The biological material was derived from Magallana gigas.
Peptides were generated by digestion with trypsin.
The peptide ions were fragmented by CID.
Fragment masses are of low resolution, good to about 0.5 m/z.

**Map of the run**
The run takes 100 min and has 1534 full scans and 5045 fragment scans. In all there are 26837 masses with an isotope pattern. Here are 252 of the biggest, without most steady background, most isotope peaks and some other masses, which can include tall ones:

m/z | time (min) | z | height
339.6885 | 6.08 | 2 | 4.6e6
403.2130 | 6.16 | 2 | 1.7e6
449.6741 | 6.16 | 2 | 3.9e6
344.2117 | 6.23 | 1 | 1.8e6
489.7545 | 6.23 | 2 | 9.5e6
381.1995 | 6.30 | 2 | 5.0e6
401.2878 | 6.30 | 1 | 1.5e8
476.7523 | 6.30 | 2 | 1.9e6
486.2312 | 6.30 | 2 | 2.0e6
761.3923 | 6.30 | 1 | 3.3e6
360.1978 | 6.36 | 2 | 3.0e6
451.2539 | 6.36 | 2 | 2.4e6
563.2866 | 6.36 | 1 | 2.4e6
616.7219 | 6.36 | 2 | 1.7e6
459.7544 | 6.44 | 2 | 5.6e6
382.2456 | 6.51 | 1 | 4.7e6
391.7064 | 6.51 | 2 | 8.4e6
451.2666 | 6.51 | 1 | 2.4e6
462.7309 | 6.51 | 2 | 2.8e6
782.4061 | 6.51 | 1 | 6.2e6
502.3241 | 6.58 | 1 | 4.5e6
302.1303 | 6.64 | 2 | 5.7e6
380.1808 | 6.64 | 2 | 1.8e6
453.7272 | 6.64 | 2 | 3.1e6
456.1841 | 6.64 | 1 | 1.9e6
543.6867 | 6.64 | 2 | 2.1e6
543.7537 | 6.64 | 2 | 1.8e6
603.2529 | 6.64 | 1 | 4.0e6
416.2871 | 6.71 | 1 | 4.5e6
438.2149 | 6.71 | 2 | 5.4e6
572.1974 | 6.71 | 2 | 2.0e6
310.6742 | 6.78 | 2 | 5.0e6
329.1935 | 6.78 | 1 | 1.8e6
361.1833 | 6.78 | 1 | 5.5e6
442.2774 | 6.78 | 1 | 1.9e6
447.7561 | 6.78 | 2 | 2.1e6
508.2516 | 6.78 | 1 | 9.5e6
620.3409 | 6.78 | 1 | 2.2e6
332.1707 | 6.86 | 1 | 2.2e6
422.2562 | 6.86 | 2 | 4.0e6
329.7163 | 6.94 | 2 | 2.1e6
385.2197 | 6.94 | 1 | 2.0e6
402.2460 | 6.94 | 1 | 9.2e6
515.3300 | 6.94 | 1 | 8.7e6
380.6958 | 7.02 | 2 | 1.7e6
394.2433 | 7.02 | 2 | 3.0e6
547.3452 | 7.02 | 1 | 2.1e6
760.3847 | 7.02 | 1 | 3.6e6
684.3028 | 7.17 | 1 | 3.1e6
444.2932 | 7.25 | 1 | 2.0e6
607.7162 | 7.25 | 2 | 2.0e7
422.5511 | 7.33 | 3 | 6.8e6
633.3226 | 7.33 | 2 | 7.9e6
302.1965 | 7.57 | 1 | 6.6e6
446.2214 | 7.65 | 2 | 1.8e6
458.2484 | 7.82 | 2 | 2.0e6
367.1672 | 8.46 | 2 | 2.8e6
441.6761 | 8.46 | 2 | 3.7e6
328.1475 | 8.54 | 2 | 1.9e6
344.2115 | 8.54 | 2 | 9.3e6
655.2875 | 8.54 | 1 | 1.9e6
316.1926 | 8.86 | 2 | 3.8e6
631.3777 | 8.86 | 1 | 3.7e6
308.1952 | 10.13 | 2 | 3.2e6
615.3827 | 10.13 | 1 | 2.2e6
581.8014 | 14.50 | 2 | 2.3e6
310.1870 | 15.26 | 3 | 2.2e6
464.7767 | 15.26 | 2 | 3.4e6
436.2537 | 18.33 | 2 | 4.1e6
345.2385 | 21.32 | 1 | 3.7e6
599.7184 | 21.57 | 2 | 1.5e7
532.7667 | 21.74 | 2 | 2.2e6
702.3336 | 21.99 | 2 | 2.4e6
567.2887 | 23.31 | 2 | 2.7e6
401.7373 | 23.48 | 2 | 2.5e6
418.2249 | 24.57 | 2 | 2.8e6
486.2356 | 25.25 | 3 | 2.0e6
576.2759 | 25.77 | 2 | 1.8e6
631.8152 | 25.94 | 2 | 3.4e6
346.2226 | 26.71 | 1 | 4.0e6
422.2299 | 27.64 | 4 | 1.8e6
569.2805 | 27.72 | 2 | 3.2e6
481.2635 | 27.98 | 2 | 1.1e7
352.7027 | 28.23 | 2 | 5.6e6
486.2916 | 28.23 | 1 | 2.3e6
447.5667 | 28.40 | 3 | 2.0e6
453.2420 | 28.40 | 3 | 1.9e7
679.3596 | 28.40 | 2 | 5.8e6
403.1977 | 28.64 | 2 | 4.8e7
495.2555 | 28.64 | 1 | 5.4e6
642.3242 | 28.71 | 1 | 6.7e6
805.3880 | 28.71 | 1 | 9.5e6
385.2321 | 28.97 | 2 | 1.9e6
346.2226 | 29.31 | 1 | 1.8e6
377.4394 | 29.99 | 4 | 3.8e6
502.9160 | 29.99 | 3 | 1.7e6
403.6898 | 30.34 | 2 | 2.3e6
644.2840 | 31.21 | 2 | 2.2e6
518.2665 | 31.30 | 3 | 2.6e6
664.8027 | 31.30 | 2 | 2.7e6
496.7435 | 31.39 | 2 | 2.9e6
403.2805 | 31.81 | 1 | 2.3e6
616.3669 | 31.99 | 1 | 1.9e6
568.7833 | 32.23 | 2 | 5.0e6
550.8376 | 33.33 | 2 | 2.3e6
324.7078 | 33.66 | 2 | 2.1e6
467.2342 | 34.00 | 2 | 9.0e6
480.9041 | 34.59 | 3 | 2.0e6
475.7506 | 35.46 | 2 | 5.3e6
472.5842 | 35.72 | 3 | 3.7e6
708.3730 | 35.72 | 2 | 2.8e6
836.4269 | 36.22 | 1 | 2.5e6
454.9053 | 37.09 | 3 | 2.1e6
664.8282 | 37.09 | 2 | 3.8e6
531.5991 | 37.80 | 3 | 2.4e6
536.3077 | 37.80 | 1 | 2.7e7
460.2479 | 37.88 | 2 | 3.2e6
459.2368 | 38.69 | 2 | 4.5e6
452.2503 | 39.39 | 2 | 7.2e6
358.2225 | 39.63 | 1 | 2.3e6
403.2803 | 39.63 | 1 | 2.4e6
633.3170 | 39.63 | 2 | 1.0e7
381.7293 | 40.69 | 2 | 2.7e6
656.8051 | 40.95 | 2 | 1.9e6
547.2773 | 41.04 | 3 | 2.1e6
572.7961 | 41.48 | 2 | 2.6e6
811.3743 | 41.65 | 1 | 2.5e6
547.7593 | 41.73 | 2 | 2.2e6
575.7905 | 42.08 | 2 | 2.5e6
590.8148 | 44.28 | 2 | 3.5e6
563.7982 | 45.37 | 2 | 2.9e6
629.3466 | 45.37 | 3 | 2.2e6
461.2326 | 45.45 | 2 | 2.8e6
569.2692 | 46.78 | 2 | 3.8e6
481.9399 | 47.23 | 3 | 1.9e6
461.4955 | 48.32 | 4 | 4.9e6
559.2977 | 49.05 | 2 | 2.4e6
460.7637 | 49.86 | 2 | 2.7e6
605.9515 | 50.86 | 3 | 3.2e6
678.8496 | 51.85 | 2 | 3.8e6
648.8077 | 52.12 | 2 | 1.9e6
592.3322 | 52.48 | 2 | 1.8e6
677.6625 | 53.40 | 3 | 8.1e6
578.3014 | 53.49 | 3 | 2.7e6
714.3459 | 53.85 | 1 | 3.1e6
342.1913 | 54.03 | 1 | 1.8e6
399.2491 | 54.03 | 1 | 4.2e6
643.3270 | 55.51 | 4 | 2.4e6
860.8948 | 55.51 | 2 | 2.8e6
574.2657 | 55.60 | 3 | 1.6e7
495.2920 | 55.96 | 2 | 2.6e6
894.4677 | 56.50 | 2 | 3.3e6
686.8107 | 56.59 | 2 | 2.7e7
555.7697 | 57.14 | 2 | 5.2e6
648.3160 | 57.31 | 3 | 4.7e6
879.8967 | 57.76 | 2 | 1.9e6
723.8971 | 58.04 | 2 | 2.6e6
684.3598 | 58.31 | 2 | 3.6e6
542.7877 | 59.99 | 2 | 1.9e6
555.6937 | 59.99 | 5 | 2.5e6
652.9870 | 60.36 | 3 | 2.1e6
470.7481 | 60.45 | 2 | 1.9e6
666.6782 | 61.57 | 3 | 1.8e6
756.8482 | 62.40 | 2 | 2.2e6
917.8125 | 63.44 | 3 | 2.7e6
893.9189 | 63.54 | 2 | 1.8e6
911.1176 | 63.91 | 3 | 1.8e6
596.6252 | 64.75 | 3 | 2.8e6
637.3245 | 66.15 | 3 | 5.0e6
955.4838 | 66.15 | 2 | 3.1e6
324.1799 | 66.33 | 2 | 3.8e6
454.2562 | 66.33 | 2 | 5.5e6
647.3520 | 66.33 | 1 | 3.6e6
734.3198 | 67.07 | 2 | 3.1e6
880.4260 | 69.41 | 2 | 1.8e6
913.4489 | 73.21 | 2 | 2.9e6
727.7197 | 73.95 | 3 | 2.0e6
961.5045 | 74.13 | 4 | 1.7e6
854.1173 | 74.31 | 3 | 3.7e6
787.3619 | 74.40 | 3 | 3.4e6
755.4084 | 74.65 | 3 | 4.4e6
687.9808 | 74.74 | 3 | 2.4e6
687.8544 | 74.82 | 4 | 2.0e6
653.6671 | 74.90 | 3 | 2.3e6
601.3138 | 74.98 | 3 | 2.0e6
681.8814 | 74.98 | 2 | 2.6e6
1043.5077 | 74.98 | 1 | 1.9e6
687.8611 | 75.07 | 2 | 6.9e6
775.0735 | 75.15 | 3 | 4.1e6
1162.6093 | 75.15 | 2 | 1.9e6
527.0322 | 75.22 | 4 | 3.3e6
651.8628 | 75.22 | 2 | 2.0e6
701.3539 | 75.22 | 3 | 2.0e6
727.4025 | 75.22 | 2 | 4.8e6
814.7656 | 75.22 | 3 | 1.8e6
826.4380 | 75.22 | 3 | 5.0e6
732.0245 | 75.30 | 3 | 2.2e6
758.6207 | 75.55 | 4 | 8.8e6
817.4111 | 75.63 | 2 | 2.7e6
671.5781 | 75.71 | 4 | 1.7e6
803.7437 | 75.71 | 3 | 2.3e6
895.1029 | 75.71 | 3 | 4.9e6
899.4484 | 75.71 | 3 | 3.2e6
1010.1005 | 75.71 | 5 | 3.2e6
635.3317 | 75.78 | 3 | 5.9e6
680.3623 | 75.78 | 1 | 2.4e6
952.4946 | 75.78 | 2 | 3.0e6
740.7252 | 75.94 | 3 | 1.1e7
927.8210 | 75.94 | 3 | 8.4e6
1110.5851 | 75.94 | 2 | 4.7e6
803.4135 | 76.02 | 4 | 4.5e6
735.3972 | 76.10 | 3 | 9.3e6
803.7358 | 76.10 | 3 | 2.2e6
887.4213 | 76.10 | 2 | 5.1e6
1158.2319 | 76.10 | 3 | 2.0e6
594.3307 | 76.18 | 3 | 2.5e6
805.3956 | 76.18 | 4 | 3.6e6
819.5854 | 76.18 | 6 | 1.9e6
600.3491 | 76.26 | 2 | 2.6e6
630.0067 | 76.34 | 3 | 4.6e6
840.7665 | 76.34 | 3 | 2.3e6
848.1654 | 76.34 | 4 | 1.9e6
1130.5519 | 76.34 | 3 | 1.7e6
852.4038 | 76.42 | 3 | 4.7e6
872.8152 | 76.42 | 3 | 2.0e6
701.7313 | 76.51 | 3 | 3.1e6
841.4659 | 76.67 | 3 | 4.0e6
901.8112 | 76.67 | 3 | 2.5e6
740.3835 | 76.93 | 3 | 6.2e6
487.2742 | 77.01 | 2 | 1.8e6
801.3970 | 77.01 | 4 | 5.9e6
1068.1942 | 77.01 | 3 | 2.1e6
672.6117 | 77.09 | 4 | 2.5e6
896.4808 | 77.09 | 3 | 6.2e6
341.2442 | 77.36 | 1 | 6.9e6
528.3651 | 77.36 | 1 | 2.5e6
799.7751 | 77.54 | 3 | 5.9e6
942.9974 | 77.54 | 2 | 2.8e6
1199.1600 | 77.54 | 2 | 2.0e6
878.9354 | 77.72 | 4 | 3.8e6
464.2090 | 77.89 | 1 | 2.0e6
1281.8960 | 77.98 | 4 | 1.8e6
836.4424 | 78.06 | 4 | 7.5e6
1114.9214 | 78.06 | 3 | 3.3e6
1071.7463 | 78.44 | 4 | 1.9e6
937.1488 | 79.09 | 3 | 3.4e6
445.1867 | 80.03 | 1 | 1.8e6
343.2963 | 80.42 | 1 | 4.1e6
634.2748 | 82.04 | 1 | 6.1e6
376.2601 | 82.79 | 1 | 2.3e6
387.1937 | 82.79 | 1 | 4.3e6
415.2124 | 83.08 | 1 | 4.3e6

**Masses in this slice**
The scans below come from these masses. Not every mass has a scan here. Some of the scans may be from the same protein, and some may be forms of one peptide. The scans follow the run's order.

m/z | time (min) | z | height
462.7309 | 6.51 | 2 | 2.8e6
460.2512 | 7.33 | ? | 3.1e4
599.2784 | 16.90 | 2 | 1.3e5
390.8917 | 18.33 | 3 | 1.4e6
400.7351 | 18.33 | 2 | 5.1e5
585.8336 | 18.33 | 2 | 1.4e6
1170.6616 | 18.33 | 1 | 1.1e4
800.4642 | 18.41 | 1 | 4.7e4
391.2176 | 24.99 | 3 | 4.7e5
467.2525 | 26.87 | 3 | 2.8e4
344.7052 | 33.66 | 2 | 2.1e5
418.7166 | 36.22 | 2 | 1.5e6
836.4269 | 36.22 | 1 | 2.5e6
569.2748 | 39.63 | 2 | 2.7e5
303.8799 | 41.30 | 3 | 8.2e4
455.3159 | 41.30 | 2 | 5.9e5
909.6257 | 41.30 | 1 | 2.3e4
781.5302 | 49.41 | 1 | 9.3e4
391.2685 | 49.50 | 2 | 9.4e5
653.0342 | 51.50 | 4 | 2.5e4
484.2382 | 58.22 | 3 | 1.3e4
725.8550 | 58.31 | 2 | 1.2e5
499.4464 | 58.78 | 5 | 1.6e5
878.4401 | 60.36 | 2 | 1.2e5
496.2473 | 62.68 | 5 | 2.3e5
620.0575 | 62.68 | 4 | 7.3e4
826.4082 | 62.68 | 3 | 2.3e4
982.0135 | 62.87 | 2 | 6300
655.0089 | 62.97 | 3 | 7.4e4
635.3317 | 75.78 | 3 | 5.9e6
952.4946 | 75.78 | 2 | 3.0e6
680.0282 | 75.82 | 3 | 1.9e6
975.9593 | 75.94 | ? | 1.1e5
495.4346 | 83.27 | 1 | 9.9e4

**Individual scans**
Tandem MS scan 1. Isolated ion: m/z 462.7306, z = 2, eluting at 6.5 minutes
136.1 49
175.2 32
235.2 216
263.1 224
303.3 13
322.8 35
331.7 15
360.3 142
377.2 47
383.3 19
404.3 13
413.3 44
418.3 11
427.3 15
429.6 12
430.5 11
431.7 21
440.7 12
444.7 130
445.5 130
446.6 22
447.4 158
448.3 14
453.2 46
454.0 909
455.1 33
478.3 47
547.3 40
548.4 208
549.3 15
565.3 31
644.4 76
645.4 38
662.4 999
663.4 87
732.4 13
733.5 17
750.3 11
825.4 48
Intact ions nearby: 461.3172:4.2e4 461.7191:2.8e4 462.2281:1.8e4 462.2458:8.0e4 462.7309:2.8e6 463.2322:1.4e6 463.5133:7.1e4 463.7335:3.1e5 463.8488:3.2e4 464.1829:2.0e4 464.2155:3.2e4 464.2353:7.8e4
Ion assignments: y6 (662.4), p-H2O 2+ (454.0), b2 (263.1), a2 (235.2), y5 (548.4), y4 (447.4), y3 (360.3), y6 M+1 (663.4), y6-H2O (644.4), Y immonium (136.1), y7 (825.4), b3 (377.2), b4 (478.3), y7 2+ (413.3), b5-H2O (547.3), y6-H2O 2+ (322.8), y1 (175.2), b5 (565.3), y5 M+1 (549.3), y4 M+1 (448.3), b7-H2O (732.4)
Candidate peptides:
1) VYNTSGQR: secure, 99%
Source protein: Secreted protein (A0A8W8JE74, Magallana gigas)

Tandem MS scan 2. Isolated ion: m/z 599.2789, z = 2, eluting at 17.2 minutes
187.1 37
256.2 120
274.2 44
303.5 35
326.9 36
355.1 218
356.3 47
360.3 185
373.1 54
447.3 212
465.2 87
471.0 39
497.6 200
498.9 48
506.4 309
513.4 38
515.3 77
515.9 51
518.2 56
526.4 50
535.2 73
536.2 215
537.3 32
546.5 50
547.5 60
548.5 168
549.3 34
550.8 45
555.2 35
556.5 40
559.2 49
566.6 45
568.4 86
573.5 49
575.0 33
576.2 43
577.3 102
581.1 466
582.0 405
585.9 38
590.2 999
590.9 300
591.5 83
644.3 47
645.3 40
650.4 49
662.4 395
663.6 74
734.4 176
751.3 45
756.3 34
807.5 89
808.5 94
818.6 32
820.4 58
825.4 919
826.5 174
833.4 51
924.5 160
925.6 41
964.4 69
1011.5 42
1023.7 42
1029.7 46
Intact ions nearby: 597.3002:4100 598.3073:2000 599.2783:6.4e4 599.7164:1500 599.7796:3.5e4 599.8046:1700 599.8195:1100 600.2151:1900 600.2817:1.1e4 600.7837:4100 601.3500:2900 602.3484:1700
Compared with scan 1, this peptide measures about 273.10 Da heavier. Shared peaks include scan 1's y3, y4, y5, y6 and y7. Shifted by that mass: that scan's b2 to 536.2 (b5 here), b3 to 650.4 (b6 here), b4 to 751.3 (b7 here).
Ion assignments: p-H2O 2+ (590.2), y7 (825.4), y6 (662.4), y9 2+ (506.4), b4-H2O (355.1), b5 (536.2), y4 (447.3), y9-H2O 2+ (497.6), y3 (360.3), b7-NH3 (734.4), y7 M+1 (826.5), y5 (548.5), y8 (924.5), b3-H2O (256.2), y7-NH3 (808.5), y7-H2O (807.5), y6 M+1 (663.6), b8-H2O (820.4), b5-H2O (518.2), b4 (373.1), b6 (650.4), y6-H2O (644.3), b7 (751.3), b3 (274.2), y9 (1011.5), b10 (1023.7), y8 M+1 (925.6), b2 (187.1), y5 M+1 (549.3), b5 M+1 (537.3)
Candidate peptides:
1) DASVYNTSGQR: secure, 99%
Source protein: Secreted protein (A0A8W8JE74, Magallana gigas)

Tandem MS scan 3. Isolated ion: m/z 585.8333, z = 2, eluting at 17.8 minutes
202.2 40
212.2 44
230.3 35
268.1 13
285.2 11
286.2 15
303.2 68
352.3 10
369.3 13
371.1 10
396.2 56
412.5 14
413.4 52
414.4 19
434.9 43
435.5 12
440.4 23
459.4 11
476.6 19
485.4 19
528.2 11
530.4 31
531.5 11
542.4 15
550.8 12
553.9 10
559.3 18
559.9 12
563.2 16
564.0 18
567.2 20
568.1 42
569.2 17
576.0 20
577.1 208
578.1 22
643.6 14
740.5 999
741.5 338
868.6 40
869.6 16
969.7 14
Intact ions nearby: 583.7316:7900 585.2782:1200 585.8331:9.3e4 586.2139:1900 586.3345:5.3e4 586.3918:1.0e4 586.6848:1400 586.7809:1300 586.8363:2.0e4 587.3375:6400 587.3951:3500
Ion assignments: y7 (740.5), y7 M+1 (741.5), p-H2O 2+ (577.1), b3 (303.2), b4-H2O (413.4), y8 2+ (434.9), b2 (202.2), y8 (868.6), y5 (530.4), b4-H2O M+1 (414.4), y8 M+1 (869.6), y5 M+1 (531.5)
Candidate peptides:
1) SNTKPIANLGR: secure, 99%
Source protein: Cytochrome b-c1 complex subunit Rieske, mitochondrial (C9WSW8, Magallana gigas)

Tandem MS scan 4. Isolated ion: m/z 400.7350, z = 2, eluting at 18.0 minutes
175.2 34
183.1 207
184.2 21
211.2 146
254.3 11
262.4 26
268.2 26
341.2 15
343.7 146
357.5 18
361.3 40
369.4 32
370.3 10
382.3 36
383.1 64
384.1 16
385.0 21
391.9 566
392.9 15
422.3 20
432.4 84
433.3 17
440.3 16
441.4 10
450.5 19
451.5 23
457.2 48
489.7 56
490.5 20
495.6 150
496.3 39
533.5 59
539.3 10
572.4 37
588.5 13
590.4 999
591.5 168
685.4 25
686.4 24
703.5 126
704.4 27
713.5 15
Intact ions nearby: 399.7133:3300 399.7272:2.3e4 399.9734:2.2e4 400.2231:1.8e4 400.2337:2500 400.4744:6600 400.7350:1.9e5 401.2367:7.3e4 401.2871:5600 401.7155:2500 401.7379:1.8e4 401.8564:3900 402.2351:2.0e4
Ion assignments: y6 (590.4), p-H2O 2+ (391.9), a2 (183.1), y6 M+1 (591.5), b2 (211.2), y7 (703.5), y4 (432.4), y5 (533.5), y3 (361.3), y6-H2O (572.4), y1 (175.2), b4 (369.4), y7 M+1 (704.4), y2 (262.4), b3 (268.2), y7-H2O (685.4), b5-H2O (422.3), y4 M+1 (433.3), b5 (440.3), b4 M+1 (370.3)
Candidate peptides:
1) PLGTAVSR: secure, 99%
Source protein: Cytochrome b-c1 complex subunit Rieske, mitochondrial (C9WSW8, Magallana gigas)

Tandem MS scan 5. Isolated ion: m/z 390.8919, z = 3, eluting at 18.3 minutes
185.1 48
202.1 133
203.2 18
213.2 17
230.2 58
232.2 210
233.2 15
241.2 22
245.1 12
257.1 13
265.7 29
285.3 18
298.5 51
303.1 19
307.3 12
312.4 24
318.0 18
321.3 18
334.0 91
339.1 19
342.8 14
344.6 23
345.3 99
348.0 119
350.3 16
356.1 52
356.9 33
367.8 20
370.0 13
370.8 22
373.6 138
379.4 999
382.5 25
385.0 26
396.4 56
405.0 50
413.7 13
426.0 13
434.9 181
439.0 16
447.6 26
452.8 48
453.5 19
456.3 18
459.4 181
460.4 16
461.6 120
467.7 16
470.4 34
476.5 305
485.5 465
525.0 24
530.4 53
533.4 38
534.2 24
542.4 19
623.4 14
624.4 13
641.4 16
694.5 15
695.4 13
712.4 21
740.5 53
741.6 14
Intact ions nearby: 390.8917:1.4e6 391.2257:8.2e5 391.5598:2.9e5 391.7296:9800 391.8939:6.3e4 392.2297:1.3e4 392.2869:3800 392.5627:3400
Same neutral mass as scan 3, at another charge and at about the same time. Recurring here: scan 3's b2, y5, y7 and y8 2+.
Ion assignments: y9 2+ (485.5), y9-H2O 2+ (476.5), y2 (232.2), y8 2+ (434.9), y4 (459.4), b2 (202.1), b9-H2O 2+ (461.6), b7-H2O 2+ (348.0), y3 (345.3), y4 2+ (230.2), y5 (530.4), y7 (740.5), b2-NH3 (185.1), b9 2+ (470.4), y5 2+ (265.7), y7 2+ (370.8), b7 (712.4), y4 M+1 (460.4), y7 M+1 (741.6)
Candidate peptides:
1) SNTKPIANLGR: secure, 99%
Source protein: Cytochrome b-c1 complex subunit Rieske, mitochondrial (C9WSW8, Magallana gigas)

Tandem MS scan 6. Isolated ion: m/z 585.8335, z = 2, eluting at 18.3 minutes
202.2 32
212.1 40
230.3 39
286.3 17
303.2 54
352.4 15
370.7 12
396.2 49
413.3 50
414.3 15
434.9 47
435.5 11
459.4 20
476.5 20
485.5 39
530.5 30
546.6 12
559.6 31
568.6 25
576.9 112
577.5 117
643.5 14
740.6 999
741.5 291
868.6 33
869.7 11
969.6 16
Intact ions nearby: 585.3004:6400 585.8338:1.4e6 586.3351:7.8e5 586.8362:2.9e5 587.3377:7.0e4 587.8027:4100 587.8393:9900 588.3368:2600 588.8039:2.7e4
The same precursor as scan 3. Recurring here: that scan's b2, b3, y5, y7, y8 and y8 2+.
Ion assignments: y7 (740.6), y7 M+1 (741.5), p-H2O 2+ (576.9), b3 (303.2), b4-H2O (413.3), y8 2+ (434.9), y9 2+ (485.5), y8 (868.6), b2 (202.2), y5 (530.5), y4 (459.4), y8 M+1 (869.7)
Candidate peptides:
1) SNTKPIANLGR: secure, 99%
Source protein: Cytochrome b-c1 complex subunit Rieske, mitochondrial (C9WSW8, Magallana gigas)

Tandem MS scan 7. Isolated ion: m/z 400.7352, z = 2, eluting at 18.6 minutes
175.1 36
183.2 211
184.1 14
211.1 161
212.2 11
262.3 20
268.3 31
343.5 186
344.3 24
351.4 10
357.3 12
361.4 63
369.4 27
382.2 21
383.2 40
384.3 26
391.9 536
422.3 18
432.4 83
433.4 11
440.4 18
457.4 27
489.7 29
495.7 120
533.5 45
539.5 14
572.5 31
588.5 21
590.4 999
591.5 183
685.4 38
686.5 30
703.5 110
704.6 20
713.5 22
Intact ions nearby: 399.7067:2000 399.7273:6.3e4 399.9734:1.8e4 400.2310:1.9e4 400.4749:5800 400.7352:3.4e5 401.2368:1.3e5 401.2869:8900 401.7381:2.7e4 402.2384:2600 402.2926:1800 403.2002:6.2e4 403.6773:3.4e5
The same precursor as scan 4. The peaks in common include scan 4's b4, b5, y1, y3, y4, y5, y6 and y7.
Ion assignments: y6 (590.4), p-H2O 2+ (391.9), a2 (183.2), y7-H2O 2+ or y3-H2O (343.5), y6 M+1 (591.5), b2 (211.1), y7 (703.5), y4 (432.4), y3 (361.4), y5 (533.5), y7-H2O (685.4), y1 (175.1), y6-H2O (572.5), b3 (268.3), b4 (369.4), y7 M+1 (704.6), b5 (440.4), b6 (539.5), y4 M+1 (433.4)
Candidate peptides:
1) PLGTAVSR: secure, 99%
Source protein: Cytochrome b-c1 complex subunit Rieske, mitochondrial (C9WSW8, Magallana gigas)

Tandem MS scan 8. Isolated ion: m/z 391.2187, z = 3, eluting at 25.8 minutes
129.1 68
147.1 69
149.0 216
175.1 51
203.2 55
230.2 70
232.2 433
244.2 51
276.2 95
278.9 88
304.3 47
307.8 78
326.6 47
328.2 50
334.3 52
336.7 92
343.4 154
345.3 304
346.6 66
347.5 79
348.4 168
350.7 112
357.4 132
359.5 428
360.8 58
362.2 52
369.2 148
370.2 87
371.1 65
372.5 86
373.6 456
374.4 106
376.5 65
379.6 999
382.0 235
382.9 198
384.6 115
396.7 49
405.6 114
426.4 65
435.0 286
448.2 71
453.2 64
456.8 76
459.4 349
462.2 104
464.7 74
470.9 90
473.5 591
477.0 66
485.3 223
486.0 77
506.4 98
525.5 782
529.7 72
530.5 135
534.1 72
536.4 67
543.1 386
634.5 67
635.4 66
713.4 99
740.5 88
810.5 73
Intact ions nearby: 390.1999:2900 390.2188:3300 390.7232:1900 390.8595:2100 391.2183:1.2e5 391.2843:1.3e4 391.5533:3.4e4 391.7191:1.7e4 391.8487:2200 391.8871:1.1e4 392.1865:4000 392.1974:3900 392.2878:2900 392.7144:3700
Compared with scan 5, this peptide measures about 0.98 Da heavier. Shared peaks include that scan's y2, y3, y4, y4 2+, y5, y7, y8 2+ and y9 2+.
Ion assignments: y2 (232.2), y10 2+ (543.1), y4 (459.4), y3 (345.3), y8 2+ (435.0), y9 2+ (485.3), b7-H2O 2+ (348.4), y5 (530.5), b7 2+ (357.4), b7 (713.4), a3 (276.2), b9 2+ (470.9), y7 (740.5), b8-NH3 (810.5), y4 2+ (230.2), b2 (203.2), b3 (304.3)
Candidate peptides:
1) SN[+0.9840]TKPIANLGR: secure, 98%
Source protein: Cytochrome b-c1 complex subunit Rieske, mitochondrial (C9WSW8, Magallana gigas)

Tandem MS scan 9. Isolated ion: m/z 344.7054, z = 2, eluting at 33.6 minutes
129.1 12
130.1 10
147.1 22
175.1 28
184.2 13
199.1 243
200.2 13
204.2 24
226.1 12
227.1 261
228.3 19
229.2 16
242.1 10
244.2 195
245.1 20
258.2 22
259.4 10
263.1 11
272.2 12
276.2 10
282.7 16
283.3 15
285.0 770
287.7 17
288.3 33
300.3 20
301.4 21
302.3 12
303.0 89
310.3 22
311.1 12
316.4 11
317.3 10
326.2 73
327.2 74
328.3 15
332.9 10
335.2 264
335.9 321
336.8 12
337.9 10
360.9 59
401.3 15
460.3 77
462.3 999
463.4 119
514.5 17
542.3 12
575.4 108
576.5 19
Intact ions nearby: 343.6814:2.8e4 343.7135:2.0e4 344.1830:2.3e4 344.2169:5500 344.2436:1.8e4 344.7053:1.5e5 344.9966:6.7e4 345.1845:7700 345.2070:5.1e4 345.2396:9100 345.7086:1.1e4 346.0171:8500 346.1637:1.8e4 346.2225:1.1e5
Ion assignments: no ion series assigned
Candidate peptides: no peptide assigned

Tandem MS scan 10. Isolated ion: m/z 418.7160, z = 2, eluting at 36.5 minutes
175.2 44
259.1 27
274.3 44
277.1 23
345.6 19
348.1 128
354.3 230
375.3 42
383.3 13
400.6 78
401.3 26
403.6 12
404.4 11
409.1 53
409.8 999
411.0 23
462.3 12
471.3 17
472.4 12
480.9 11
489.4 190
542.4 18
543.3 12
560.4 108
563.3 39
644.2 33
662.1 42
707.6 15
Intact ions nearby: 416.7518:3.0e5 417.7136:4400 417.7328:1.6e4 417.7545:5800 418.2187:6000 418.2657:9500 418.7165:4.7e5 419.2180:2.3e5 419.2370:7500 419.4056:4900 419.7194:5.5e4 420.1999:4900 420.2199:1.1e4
Ion assignments: p-H2O 2+ (409.8), y6 2+ (354.3), y4 (489.4), b3 (348.1), y5 (560.4), y1 (175.2), y2 (274.3), y3 (375.3), b5 (563.3), b6-H2O (644.2), b2-H2O (259.1), b2 (277.1), b4 (462.3)
Candidate peptides:
1) [+42.0106]-SFANTVR: secure, 99%
Source protein: Cytochrome b-c1 complex subunit Rieske, mitochondrial (C9WSW8, Magallana gigas)

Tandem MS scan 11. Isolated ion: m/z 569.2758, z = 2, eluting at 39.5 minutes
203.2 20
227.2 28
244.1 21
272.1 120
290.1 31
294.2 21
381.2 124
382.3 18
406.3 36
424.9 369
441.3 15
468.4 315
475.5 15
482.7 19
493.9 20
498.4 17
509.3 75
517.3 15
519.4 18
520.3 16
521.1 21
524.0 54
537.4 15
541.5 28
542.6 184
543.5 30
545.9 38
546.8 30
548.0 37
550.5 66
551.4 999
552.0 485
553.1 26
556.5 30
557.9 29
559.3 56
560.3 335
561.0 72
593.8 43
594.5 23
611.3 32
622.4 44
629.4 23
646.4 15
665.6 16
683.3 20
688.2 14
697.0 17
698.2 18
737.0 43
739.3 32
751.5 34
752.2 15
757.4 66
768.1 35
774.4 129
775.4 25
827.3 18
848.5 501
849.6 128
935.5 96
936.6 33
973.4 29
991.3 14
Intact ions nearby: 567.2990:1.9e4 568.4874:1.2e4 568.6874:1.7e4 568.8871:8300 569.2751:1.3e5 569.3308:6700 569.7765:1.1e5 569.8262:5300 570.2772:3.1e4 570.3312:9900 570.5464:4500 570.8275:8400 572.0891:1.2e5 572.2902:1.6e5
Ion assignments: y7 (848.5), y7 2+ (424.9), p-H2O 2+ (560.3), y8 2+ (468.4), y7 M+1 (849.6), y3 (381.2), b3-H2O (272.1), y8 (935.5), y4 (509.3), b7 (757.4), y5 (622.4), y6 (751.5), y8 M+1 (936.6), b7-H2O (739.3), b6-H2O (611.3), b3 (290.1), b9-H2O (973.4), b6 (629.4), y2 (294.2), b2 (203.2), y3 M+1 (382.3)
Candidate peptides:
1) N[+0.9840]SSPELQSFK: secure, 98%
Source protein: Cytochrome b-c1 complex subunit Rieske, mitochondrial (C9WSW8, Magallana gigas)

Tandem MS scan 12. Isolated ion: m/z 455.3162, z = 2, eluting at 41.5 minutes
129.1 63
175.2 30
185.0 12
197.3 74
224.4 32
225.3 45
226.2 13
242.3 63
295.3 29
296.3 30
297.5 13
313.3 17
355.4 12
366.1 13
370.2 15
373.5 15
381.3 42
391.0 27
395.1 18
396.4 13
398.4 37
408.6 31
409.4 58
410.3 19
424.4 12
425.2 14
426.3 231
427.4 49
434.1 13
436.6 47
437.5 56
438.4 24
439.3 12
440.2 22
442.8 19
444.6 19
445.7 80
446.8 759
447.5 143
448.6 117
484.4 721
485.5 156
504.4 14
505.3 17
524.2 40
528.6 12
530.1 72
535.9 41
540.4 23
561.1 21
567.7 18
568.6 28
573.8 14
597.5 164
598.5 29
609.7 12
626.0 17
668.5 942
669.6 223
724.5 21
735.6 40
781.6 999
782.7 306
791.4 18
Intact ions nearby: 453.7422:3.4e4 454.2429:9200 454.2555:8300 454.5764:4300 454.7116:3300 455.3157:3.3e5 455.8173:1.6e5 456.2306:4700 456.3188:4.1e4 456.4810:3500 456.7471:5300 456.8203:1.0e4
Ion assignments: y7 (781.6), y6 (668.5), y4 (484.4), y7 M+1 (782.7), b4 (426.3), y6 M+1 (669.6), y5 (597.5), y4 M+1 (485.5), b2 (242.3), b4-NH3 (409.4), b4 M+1 (427.4), b2-NH3 (225.3), b7 (735.6), a4 (398.4), b2-H2O (224.4), b3-NH3 (296.3), y1 (175.2), y5 M+1 (598.5), b3-H2O (295.3), b4-NH3 M+1 (410.3)
Candidate peptides:
1) KLAIPVIR: probable, 85%
2) something unlisted: outside chance, 15%
Source protein: Cytochrome b-c1 complex subunit Rieske, mitochondrial (C9WSW8, Magallana gigas)

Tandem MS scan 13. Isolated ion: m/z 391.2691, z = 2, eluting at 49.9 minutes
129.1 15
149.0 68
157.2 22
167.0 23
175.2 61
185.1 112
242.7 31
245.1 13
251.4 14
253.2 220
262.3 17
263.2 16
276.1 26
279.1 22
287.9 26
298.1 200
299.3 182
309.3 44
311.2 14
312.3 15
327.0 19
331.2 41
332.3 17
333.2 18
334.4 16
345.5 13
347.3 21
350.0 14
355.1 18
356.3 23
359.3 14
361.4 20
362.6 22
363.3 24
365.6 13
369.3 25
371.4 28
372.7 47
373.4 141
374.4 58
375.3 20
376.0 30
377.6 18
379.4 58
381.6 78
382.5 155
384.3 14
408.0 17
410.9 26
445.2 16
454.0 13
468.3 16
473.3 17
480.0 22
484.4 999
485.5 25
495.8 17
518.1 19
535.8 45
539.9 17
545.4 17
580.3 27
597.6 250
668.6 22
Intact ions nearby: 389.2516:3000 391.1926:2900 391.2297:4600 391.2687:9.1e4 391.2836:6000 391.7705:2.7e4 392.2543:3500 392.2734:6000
Against scan 12, the neutral mass is about 128.09 Da lighter. Shared peaks include scan 12's y1, y4, y5 and y6. Moved by the same mass: that scan's b4 to 298.1 (b3 here).
Ion assignments: y4 (484.4), y5 (597.6), b3 (298.1), p-H2O 2+ (382.5), b2 (185.1), y1 (175.2), y4 2+ (242.7), y5-NH3 (580.3), y4 M+1 (485.5), y3-H2O (369.3), b2-H2O (167.0), y6 (668.6)
Candidate peptides:
1) LAIPVIR: probable, 95%
Source protein: Cytochrome b-c1 complex subunit Rieske, mitochondrial (C9WSW8, Magallana gigas)

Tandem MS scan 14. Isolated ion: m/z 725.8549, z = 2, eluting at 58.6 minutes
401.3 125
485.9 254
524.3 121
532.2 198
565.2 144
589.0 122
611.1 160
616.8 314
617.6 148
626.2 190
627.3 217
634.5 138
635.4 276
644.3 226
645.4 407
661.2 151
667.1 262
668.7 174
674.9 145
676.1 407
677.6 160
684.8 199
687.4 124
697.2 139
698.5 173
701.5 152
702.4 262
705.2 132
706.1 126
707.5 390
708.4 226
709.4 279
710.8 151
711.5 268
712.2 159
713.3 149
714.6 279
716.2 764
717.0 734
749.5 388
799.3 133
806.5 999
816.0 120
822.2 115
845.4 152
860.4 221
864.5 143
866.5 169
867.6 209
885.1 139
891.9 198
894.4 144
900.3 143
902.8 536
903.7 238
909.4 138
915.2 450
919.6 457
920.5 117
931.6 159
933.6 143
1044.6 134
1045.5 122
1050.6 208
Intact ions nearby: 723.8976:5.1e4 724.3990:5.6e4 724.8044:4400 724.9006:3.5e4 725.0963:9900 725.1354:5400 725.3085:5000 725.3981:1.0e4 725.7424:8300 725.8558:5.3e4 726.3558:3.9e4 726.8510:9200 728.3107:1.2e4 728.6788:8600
Ion assignments: y7 (806.5), y8 (919.6), b6 (645.4), y6 (749.5), y5 (635.4), b7 (702.4), y9 (1050.6), b5 (532.2), b4 (401.3), y8 M+1 (920.5)
Candidate peptides:
1) IDATMIGNPTDFR: probable, 90%
Source protein: EF-hand domain-containing protein D1 (CGI_10020754, K1QRD1, Magallana gigas)

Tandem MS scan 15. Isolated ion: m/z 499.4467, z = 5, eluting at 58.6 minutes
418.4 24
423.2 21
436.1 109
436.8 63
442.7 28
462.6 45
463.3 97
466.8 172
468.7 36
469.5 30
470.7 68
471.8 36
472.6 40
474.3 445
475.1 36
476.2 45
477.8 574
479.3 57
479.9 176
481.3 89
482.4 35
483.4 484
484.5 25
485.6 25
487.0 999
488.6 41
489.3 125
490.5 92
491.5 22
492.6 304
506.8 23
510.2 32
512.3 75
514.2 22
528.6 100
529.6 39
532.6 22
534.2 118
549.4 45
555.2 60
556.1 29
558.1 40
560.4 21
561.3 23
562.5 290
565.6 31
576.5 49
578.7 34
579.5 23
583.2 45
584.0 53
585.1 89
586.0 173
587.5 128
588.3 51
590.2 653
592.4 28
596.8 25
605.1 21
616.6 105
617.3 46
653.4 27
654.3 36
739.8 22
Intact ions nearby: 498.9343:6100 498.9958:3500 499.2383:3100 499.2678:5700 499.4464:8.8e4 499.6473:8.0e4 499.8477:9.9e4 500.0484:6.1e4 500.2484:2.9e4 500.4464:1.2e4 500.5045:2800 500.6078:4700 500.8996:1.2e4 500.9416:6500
Ion assignments: y11 3+ (479.9), y3 (423.2)
Candidate peptides:
1) MTIREPSELDHLM[+15.9949]KEEDYLK: uncertain, 55%
2) M[+15.9949]TIREPSELDHLMKEEDYLK: outside chance, 30%
The site of the modification is ambiguous.
Source protein: Glycine cleavage system H protein (gcsph, Q70J57, Magallana gigas)

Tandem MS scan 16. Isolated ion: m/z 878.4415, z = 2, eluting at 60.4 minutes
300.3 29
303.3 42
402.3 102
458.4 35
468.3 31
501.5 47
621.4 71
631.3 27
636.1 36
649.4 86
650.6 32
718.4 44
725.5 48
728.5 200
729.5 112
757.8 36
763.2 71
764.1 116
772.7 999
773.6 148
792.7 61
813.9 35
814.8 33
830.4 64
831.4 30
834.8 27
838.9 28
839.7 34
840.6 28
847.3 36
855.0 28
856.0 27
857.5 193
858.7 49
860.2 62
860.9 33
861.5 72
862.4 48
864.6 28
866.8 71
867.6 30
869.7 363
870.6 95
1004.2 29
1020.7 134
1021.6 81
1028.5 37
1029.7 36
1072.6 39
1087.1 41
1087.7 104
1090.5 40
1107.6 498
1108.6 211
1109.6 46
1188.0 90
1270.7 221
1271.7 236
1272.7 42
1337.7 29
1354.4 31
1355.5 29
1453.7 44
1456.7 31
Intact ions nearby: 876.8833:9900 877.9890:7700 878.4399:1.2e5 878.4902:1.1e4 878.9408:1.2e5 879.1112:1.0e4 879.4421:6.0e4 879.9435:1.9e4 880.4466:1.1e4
Ion assignments: no ion series assigned
Candidate peptides: no confident match

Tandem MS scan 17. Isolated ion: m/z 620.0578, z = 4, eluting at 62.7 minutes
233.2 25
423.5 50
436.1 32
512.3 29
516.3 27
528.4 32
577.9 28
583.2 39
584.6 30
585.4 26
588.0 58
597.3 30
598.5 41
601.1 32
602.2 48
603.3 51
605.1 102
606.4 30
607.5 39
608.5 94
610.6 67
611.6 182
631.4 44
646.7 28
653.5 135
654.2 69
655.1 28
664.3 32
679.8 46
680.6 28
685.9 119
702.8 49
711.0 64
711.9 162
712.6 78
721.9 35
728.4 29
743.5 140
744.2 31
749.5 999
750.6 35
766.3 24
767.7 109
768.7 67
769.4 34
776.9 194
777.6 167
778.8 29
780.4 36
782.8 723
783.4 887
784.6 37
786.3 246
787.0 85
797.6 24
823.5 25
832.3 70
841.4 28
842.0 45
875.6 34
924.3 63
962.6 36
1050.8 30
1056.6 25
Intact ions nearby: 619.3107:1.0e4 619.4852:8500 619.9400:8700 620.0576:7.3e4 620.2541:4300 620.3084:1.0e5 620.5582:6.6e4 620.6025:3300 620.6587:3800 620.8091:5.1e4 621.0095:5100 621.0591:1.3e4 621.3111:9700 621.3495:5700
Ion assignments: y18 3+ (749.5), y19 3+ (782.8), b13 2+ (777.6), b12 2+ (711.9), y10 2+ (653.5), b17 3+ (685.9), y12 2+ (767.7), y11 2+ (711.0), b5 (631.4), y14 2+ (875.6), b6 (728.4), b14 2+ (841.4), b2 (233.2)
Candidate peptides:
1) MTIREPSELDHLMKEEDYLK: secure, 99%
Source protein: Glycine cleavage system H protein (gcsph, Q70J57, Magallana gigas)

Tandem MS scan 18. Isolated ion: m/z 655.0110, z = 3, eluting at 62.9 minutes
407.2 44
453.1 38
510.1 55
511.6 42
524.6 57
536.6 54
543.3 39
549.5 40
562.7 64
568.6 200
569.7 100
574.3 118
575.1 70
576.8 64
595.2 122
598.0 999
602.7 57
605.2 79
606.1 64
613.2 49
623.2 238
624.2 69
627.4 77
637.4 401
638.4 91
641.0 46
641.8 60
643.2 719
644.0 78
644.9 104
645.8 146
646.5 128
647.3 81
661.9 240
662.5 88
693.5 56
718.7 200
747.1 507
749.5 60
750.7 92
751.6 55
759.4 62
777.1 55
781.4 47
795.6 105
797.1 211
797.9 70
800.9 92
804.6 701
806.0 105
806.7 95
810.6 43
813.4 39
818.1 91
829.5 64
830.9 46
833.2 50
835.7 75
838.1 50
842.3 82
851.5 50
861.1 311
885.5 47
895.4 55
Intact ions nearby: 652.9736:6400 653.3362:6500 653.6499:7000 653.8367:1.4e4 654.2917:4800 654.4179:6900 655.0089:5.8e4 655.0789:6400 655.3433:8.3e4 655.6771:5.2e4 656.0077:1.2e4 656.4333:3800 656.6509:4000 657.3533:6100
Ion assignments: y11 2+ (598.0), y15 2+ (804.6), y14 2+ (747.1), y16 2+ (861.1), y12 2+ (661.9), y13 2+ (718.7), y15-H2O 2+ (795.6), y7 (806.7), y6 (693.5)
Candidate peptides:
1) ELLDGLQGDSELHLQAPK: secure, 99%
Source protein: Sulfhydryl light chain (CGI_10017017, K1QQK6, Magallana gigas)

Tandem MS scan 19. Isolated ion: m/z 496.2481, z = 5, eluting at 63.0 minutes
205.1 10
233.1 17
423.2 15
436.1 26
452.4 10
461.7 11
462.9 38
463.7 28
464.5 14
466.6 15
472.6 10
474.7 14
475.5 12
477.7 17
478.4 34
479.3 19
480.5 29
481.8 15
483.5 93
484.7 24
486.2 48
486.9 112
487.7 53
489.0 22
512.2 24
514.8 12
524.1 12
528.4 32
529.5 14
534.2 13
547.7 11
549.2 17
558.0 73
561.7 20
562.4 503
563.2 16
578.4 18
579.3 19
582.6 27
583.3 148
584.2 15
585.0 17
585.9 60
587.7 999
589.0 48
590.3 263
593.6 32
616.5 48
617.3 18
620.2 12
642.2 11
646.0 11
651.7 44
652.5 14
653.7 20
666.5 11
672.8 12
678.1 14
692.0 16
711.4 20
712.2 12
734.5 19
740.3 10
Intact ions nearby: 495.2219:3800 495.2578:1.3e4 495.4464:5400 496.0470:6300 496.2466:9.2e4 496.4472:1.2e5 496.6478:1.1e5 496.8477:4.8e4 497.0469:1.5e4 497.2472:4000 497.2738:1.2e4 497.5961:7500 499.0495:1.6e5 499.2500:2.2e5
Ion assignments: y7 2+ (462.9), y8 2+ (528.4)
Candidate peptides:
1) MTIREPSELDHLMKEEDYLK: probable, 90%
Source protein: Glycine cleavage system H protein (gcsph, Q70J57, Magallana gigas)

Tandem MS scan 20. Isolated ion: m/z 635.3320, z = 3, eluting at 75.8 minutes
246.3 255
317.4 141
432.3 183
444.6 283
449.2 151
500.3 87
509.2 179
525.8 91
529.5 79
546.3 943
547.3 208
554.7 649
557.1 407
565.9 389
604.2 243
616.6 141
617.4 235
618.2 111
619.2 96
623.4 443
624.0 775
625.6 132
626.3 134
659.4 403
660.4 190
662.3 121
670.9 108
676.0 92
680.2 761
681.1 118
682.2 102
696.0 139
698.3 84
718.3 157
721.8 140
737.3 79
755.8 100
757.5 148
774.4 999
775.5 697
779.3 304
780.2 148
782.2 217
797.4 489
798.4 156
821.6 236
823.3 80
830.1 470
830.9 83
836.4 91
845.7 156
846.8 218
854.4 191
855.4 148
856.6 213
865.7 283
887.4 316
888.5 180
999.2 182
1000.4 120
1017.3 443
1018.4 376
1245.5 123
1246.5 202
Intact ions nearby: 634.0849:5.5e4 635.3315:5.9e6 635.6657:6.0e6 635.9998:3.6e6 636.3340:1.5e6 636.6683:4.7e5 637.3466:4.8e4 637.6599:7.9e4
Ion assignments: y7 (774.4), y5 (546.3), b12 2+ (680.2), y10 2+ (554.7), b7 (797.4), b15 2+ (830.1), b9 (1017.3), b11 2+ (623.4), b10-H2O 2+ (557.1), y6 (659.4), b10 2+ (565.9), y8 (887.4), y8 2+ (444.6), b16 2+ (865.7), y2 (246.3), y11 2+ (604.2), y14 2+ (782.2), b16-H2O 2+ (856.6), y5 M+1 (547.3), b8 (854.4), y4 (432.3), y8 M+1 (888.5), b9 2+ (509.2), y13 2+ (718.3), b7 M+1 (798.4), y3 (317.4), b11 (1245.5), b12-H2O 2+ (670.9), b8-H2O (836.4), y9 2+ (525.8), b9-H2O 2+ (500.3), b6 (698.3), b13 2+ (737.3), y5-NH3 (529.5)
Candidate peptides:
1) EIVQDLVGYLDINDAAR: secure, 99%
Source protein: Cytochrome b-c1 complex subunit Rieske, mitochondrial (C9WSW8, Magallana gigas)

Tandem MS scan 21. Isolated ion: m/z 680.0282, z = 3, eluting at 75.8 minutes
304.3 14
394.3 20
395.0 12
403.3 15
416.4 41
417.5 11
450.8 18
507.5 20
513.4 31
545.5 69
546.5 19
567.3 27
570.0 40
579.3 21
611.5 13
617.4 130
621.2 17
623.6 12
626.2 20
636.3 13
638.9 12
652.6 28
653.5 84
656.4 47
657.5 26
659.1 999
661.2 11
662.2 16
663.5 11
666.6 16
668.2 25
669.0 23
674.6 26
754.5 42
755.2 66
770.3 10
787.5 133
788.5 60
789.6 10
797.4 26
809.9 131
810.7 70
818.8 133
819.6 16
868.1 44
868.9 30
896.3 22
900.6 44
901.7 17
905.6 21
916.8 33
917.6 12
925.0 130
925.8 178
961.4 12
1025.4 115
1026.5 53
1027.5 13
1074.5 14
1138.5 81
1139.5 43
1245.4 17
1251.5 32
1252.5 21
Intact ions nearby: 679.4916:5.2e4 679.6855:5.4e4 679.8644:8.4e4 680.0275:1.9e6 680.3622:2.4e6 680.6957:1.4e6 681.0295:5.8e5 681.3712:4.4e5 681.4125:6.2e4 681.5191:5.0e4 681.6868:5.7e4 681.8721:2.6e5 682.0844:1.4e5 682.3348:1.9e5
Ion assignments: y6 (787.5), y13 2+ (818.8), y13-H2O 2+ or y13-NH3 2+ (809.9), b10-H2O 2+ or y15 3+ (617.4), y15 2+ (925.0), b8 (1025.4), b9 (1138.5), y4 (545.5), y6 M+1 (788.5), b8 M+1 (1026.5), y5-H2O (656.4), y14 2+ (868.1), y7 (900.6), b9 M+1 (1139.5), y12 2+ (754.5), y3 (416.4), b9 2+ (570.0), b10 (1251.5), b6 (797.4), b5 (668.2), b7 (896.3), b10 M+1 (1252.5), y6 2+ (394.3), y4 M+1 (546.5), y7 M+1 (901.7), y3 M+1 (417.5)
Candidate peptides:
1) [+42.0106]-M[+15.9949]NVQHEVELLIEEIKR: secure, 99%
Source protein: Costars domain-containing protein (A0A8W8NGW4, Magallana gigas)

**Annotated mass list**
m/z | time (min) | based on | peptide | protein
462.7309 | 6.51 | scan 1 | VYNTSGQR | Secreted protein (A0A8W8JE74)
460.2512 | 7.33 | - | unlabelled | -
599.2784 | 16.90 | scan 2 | DASVYNTSGQR | Secreted protein (A0A8W8JE74)
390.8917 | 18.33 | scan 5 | SNTKPIANLGR | Cytochrome b-c1 complex subunit Rieske, mitochondrial (C9WSW8)
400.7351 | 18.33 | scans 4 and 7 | PLGTAVSR | Cytochrome b-c1 complex subunit Rieske, mitochondrial (C9WSW8)
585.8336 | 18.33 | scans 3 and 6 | SNTKPIANLGR | Cytochrome b-c1 complex subunit Rieske, mitochondrial (C9WSW8)
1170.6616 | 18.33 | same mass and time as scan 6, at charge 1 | SNTKPIANLGR | Cytochrome b-c1 complex subunit Rieske, mitochondrial (C9WSW8)
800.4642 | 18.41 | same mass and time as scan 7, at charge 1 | PLGTAVSR | Cytochrome b-c1 complex subunit Rieske, mitochondrial (C9WSW8)
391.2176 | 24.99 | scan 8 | SN[+0.9840]TKPIANLGR | Cytochrome b-c1 complex subunit Rieske, mitochondrial (C9WSW8)
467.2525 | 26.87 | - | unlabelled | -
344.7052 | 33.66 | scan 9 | unlabelled | -
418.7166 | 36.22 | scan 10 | [+42.0106]-SFANTVR | Cytochrome b-c1 complex subunit Rieske, mitochondrial (C9WSW8)
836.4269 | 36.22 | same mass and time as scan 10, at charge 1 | [+42.0106]-SFANTVR | Cytochrome b-c1 complex subunit Rieske, mitochondrial (C9WSW8)
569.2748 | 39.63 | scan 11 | N[+0.9840]SSPELQSFK | Cytochrome b-c1 complex subunit Rieske, mitochondrial (C9WSW8)
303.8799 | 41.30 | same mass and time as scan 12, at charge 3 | KLAIPVIR | Cytochrome b-c1 complex subunit Rieske, mitochondrial (C9WSW8)
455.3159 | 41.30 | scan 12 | KLAIPVIR | Cytochrome b-c1 complex subunit Rieske, mitochondrial (C9WSW8)
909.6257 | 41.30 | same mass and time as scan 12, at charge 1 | KLAIPVIR | Cytochrome b-c1 complex subunit Rieske, mitochondrial (C9WSW8)
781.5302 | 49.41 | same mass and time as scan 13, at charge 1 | LAIPVIR | Cytochrome b-c1 complex subunit Rieske, mitochondrial (C9WSW8)
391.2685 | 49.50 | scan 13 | LAIPVIR | Cytochrome b-c1 complex subunit Rieske, mitochondrial (C9WSW8)
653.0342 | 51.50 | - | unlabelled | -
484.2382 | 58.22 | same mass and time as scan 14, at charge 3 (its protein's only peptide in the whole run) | IDATMIGNPTDFR | EF-hand domain-containing protein D1 (K1QRD1) (rests on one peptide)
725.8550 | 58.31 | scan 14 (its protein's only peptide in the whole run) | IDATMIGNPTDFR | EF-hand domain-containing protein D1 (K1QRD1) (rests on one peptide)
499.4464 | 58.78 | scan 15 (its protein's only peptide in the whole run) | MTIREPSELDHLM[+15.9949]KEEDYLK (site uncertain) | gcsph (rests on one peptide)
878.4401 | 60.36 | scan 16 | unlabelled | -
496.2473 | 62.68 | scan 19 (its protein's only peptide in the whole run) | MTIREPSELDHLMKEEDYLK | gcsph (rests on one peptide)
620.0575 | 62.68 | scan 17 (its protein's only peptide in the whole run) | MTIREPSELDHLMKEEDYLK | gcsph (rests on one peptide)
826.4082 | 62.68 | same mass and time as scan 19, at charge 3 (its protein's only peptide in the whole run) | MTIREPSELDHLMKEEDYLK | gcsph (rests on one peptide)
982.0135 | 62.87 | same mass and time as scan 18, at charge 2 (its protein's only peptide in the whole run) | ELLDGLQGDSELHLQAPK | Sulfhydryl light chain (K1QQK6) (rests on one peptide)
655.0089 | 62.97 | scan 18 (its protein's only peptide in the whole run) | ELLDGLQGDSELHLQAPK | Sulfhydryl light chain (K1QQK6) (rests on one peptide)
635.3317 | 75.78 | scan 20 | EIVQDLVGYLDINDAAR | Cytochrome b-c1 complex subunit Rieske, mitochondrial (C9WSW8)
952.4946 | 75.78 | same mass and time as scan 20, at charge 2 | EIVQDLVGYLDINDAAR | Cytochrome b-c1 complex subunit Rieske, mitochondrial (C9WSW8)
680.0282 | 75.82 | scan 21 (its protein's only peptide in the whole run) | [+42.0106]-M[+15.9949]NVQHEVELLIEEIKR | Costars domain-containing protein (A0A8W8NGW4) (rests on one peptide)
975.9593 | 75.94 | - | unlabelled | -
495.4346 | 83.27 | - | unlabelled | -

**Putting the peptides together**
- Scans 1 and 2: 2 peptides of Secreted protein (A0A8W8JE74, Magallana gigas). These scans cover residues 76-86 of its 187 residues.
- Scans 3, 4, 5, 6, 7, 8, 10, 11, 12, 13 and 20: 7 peptides of Cytochrome b-c1 complex subunit Rieske, mitochondrial (C9WSW8, Magallana gigas). These scans cover residues 2-8, 10-17, 25-53 and 119-135 of its 262 residues.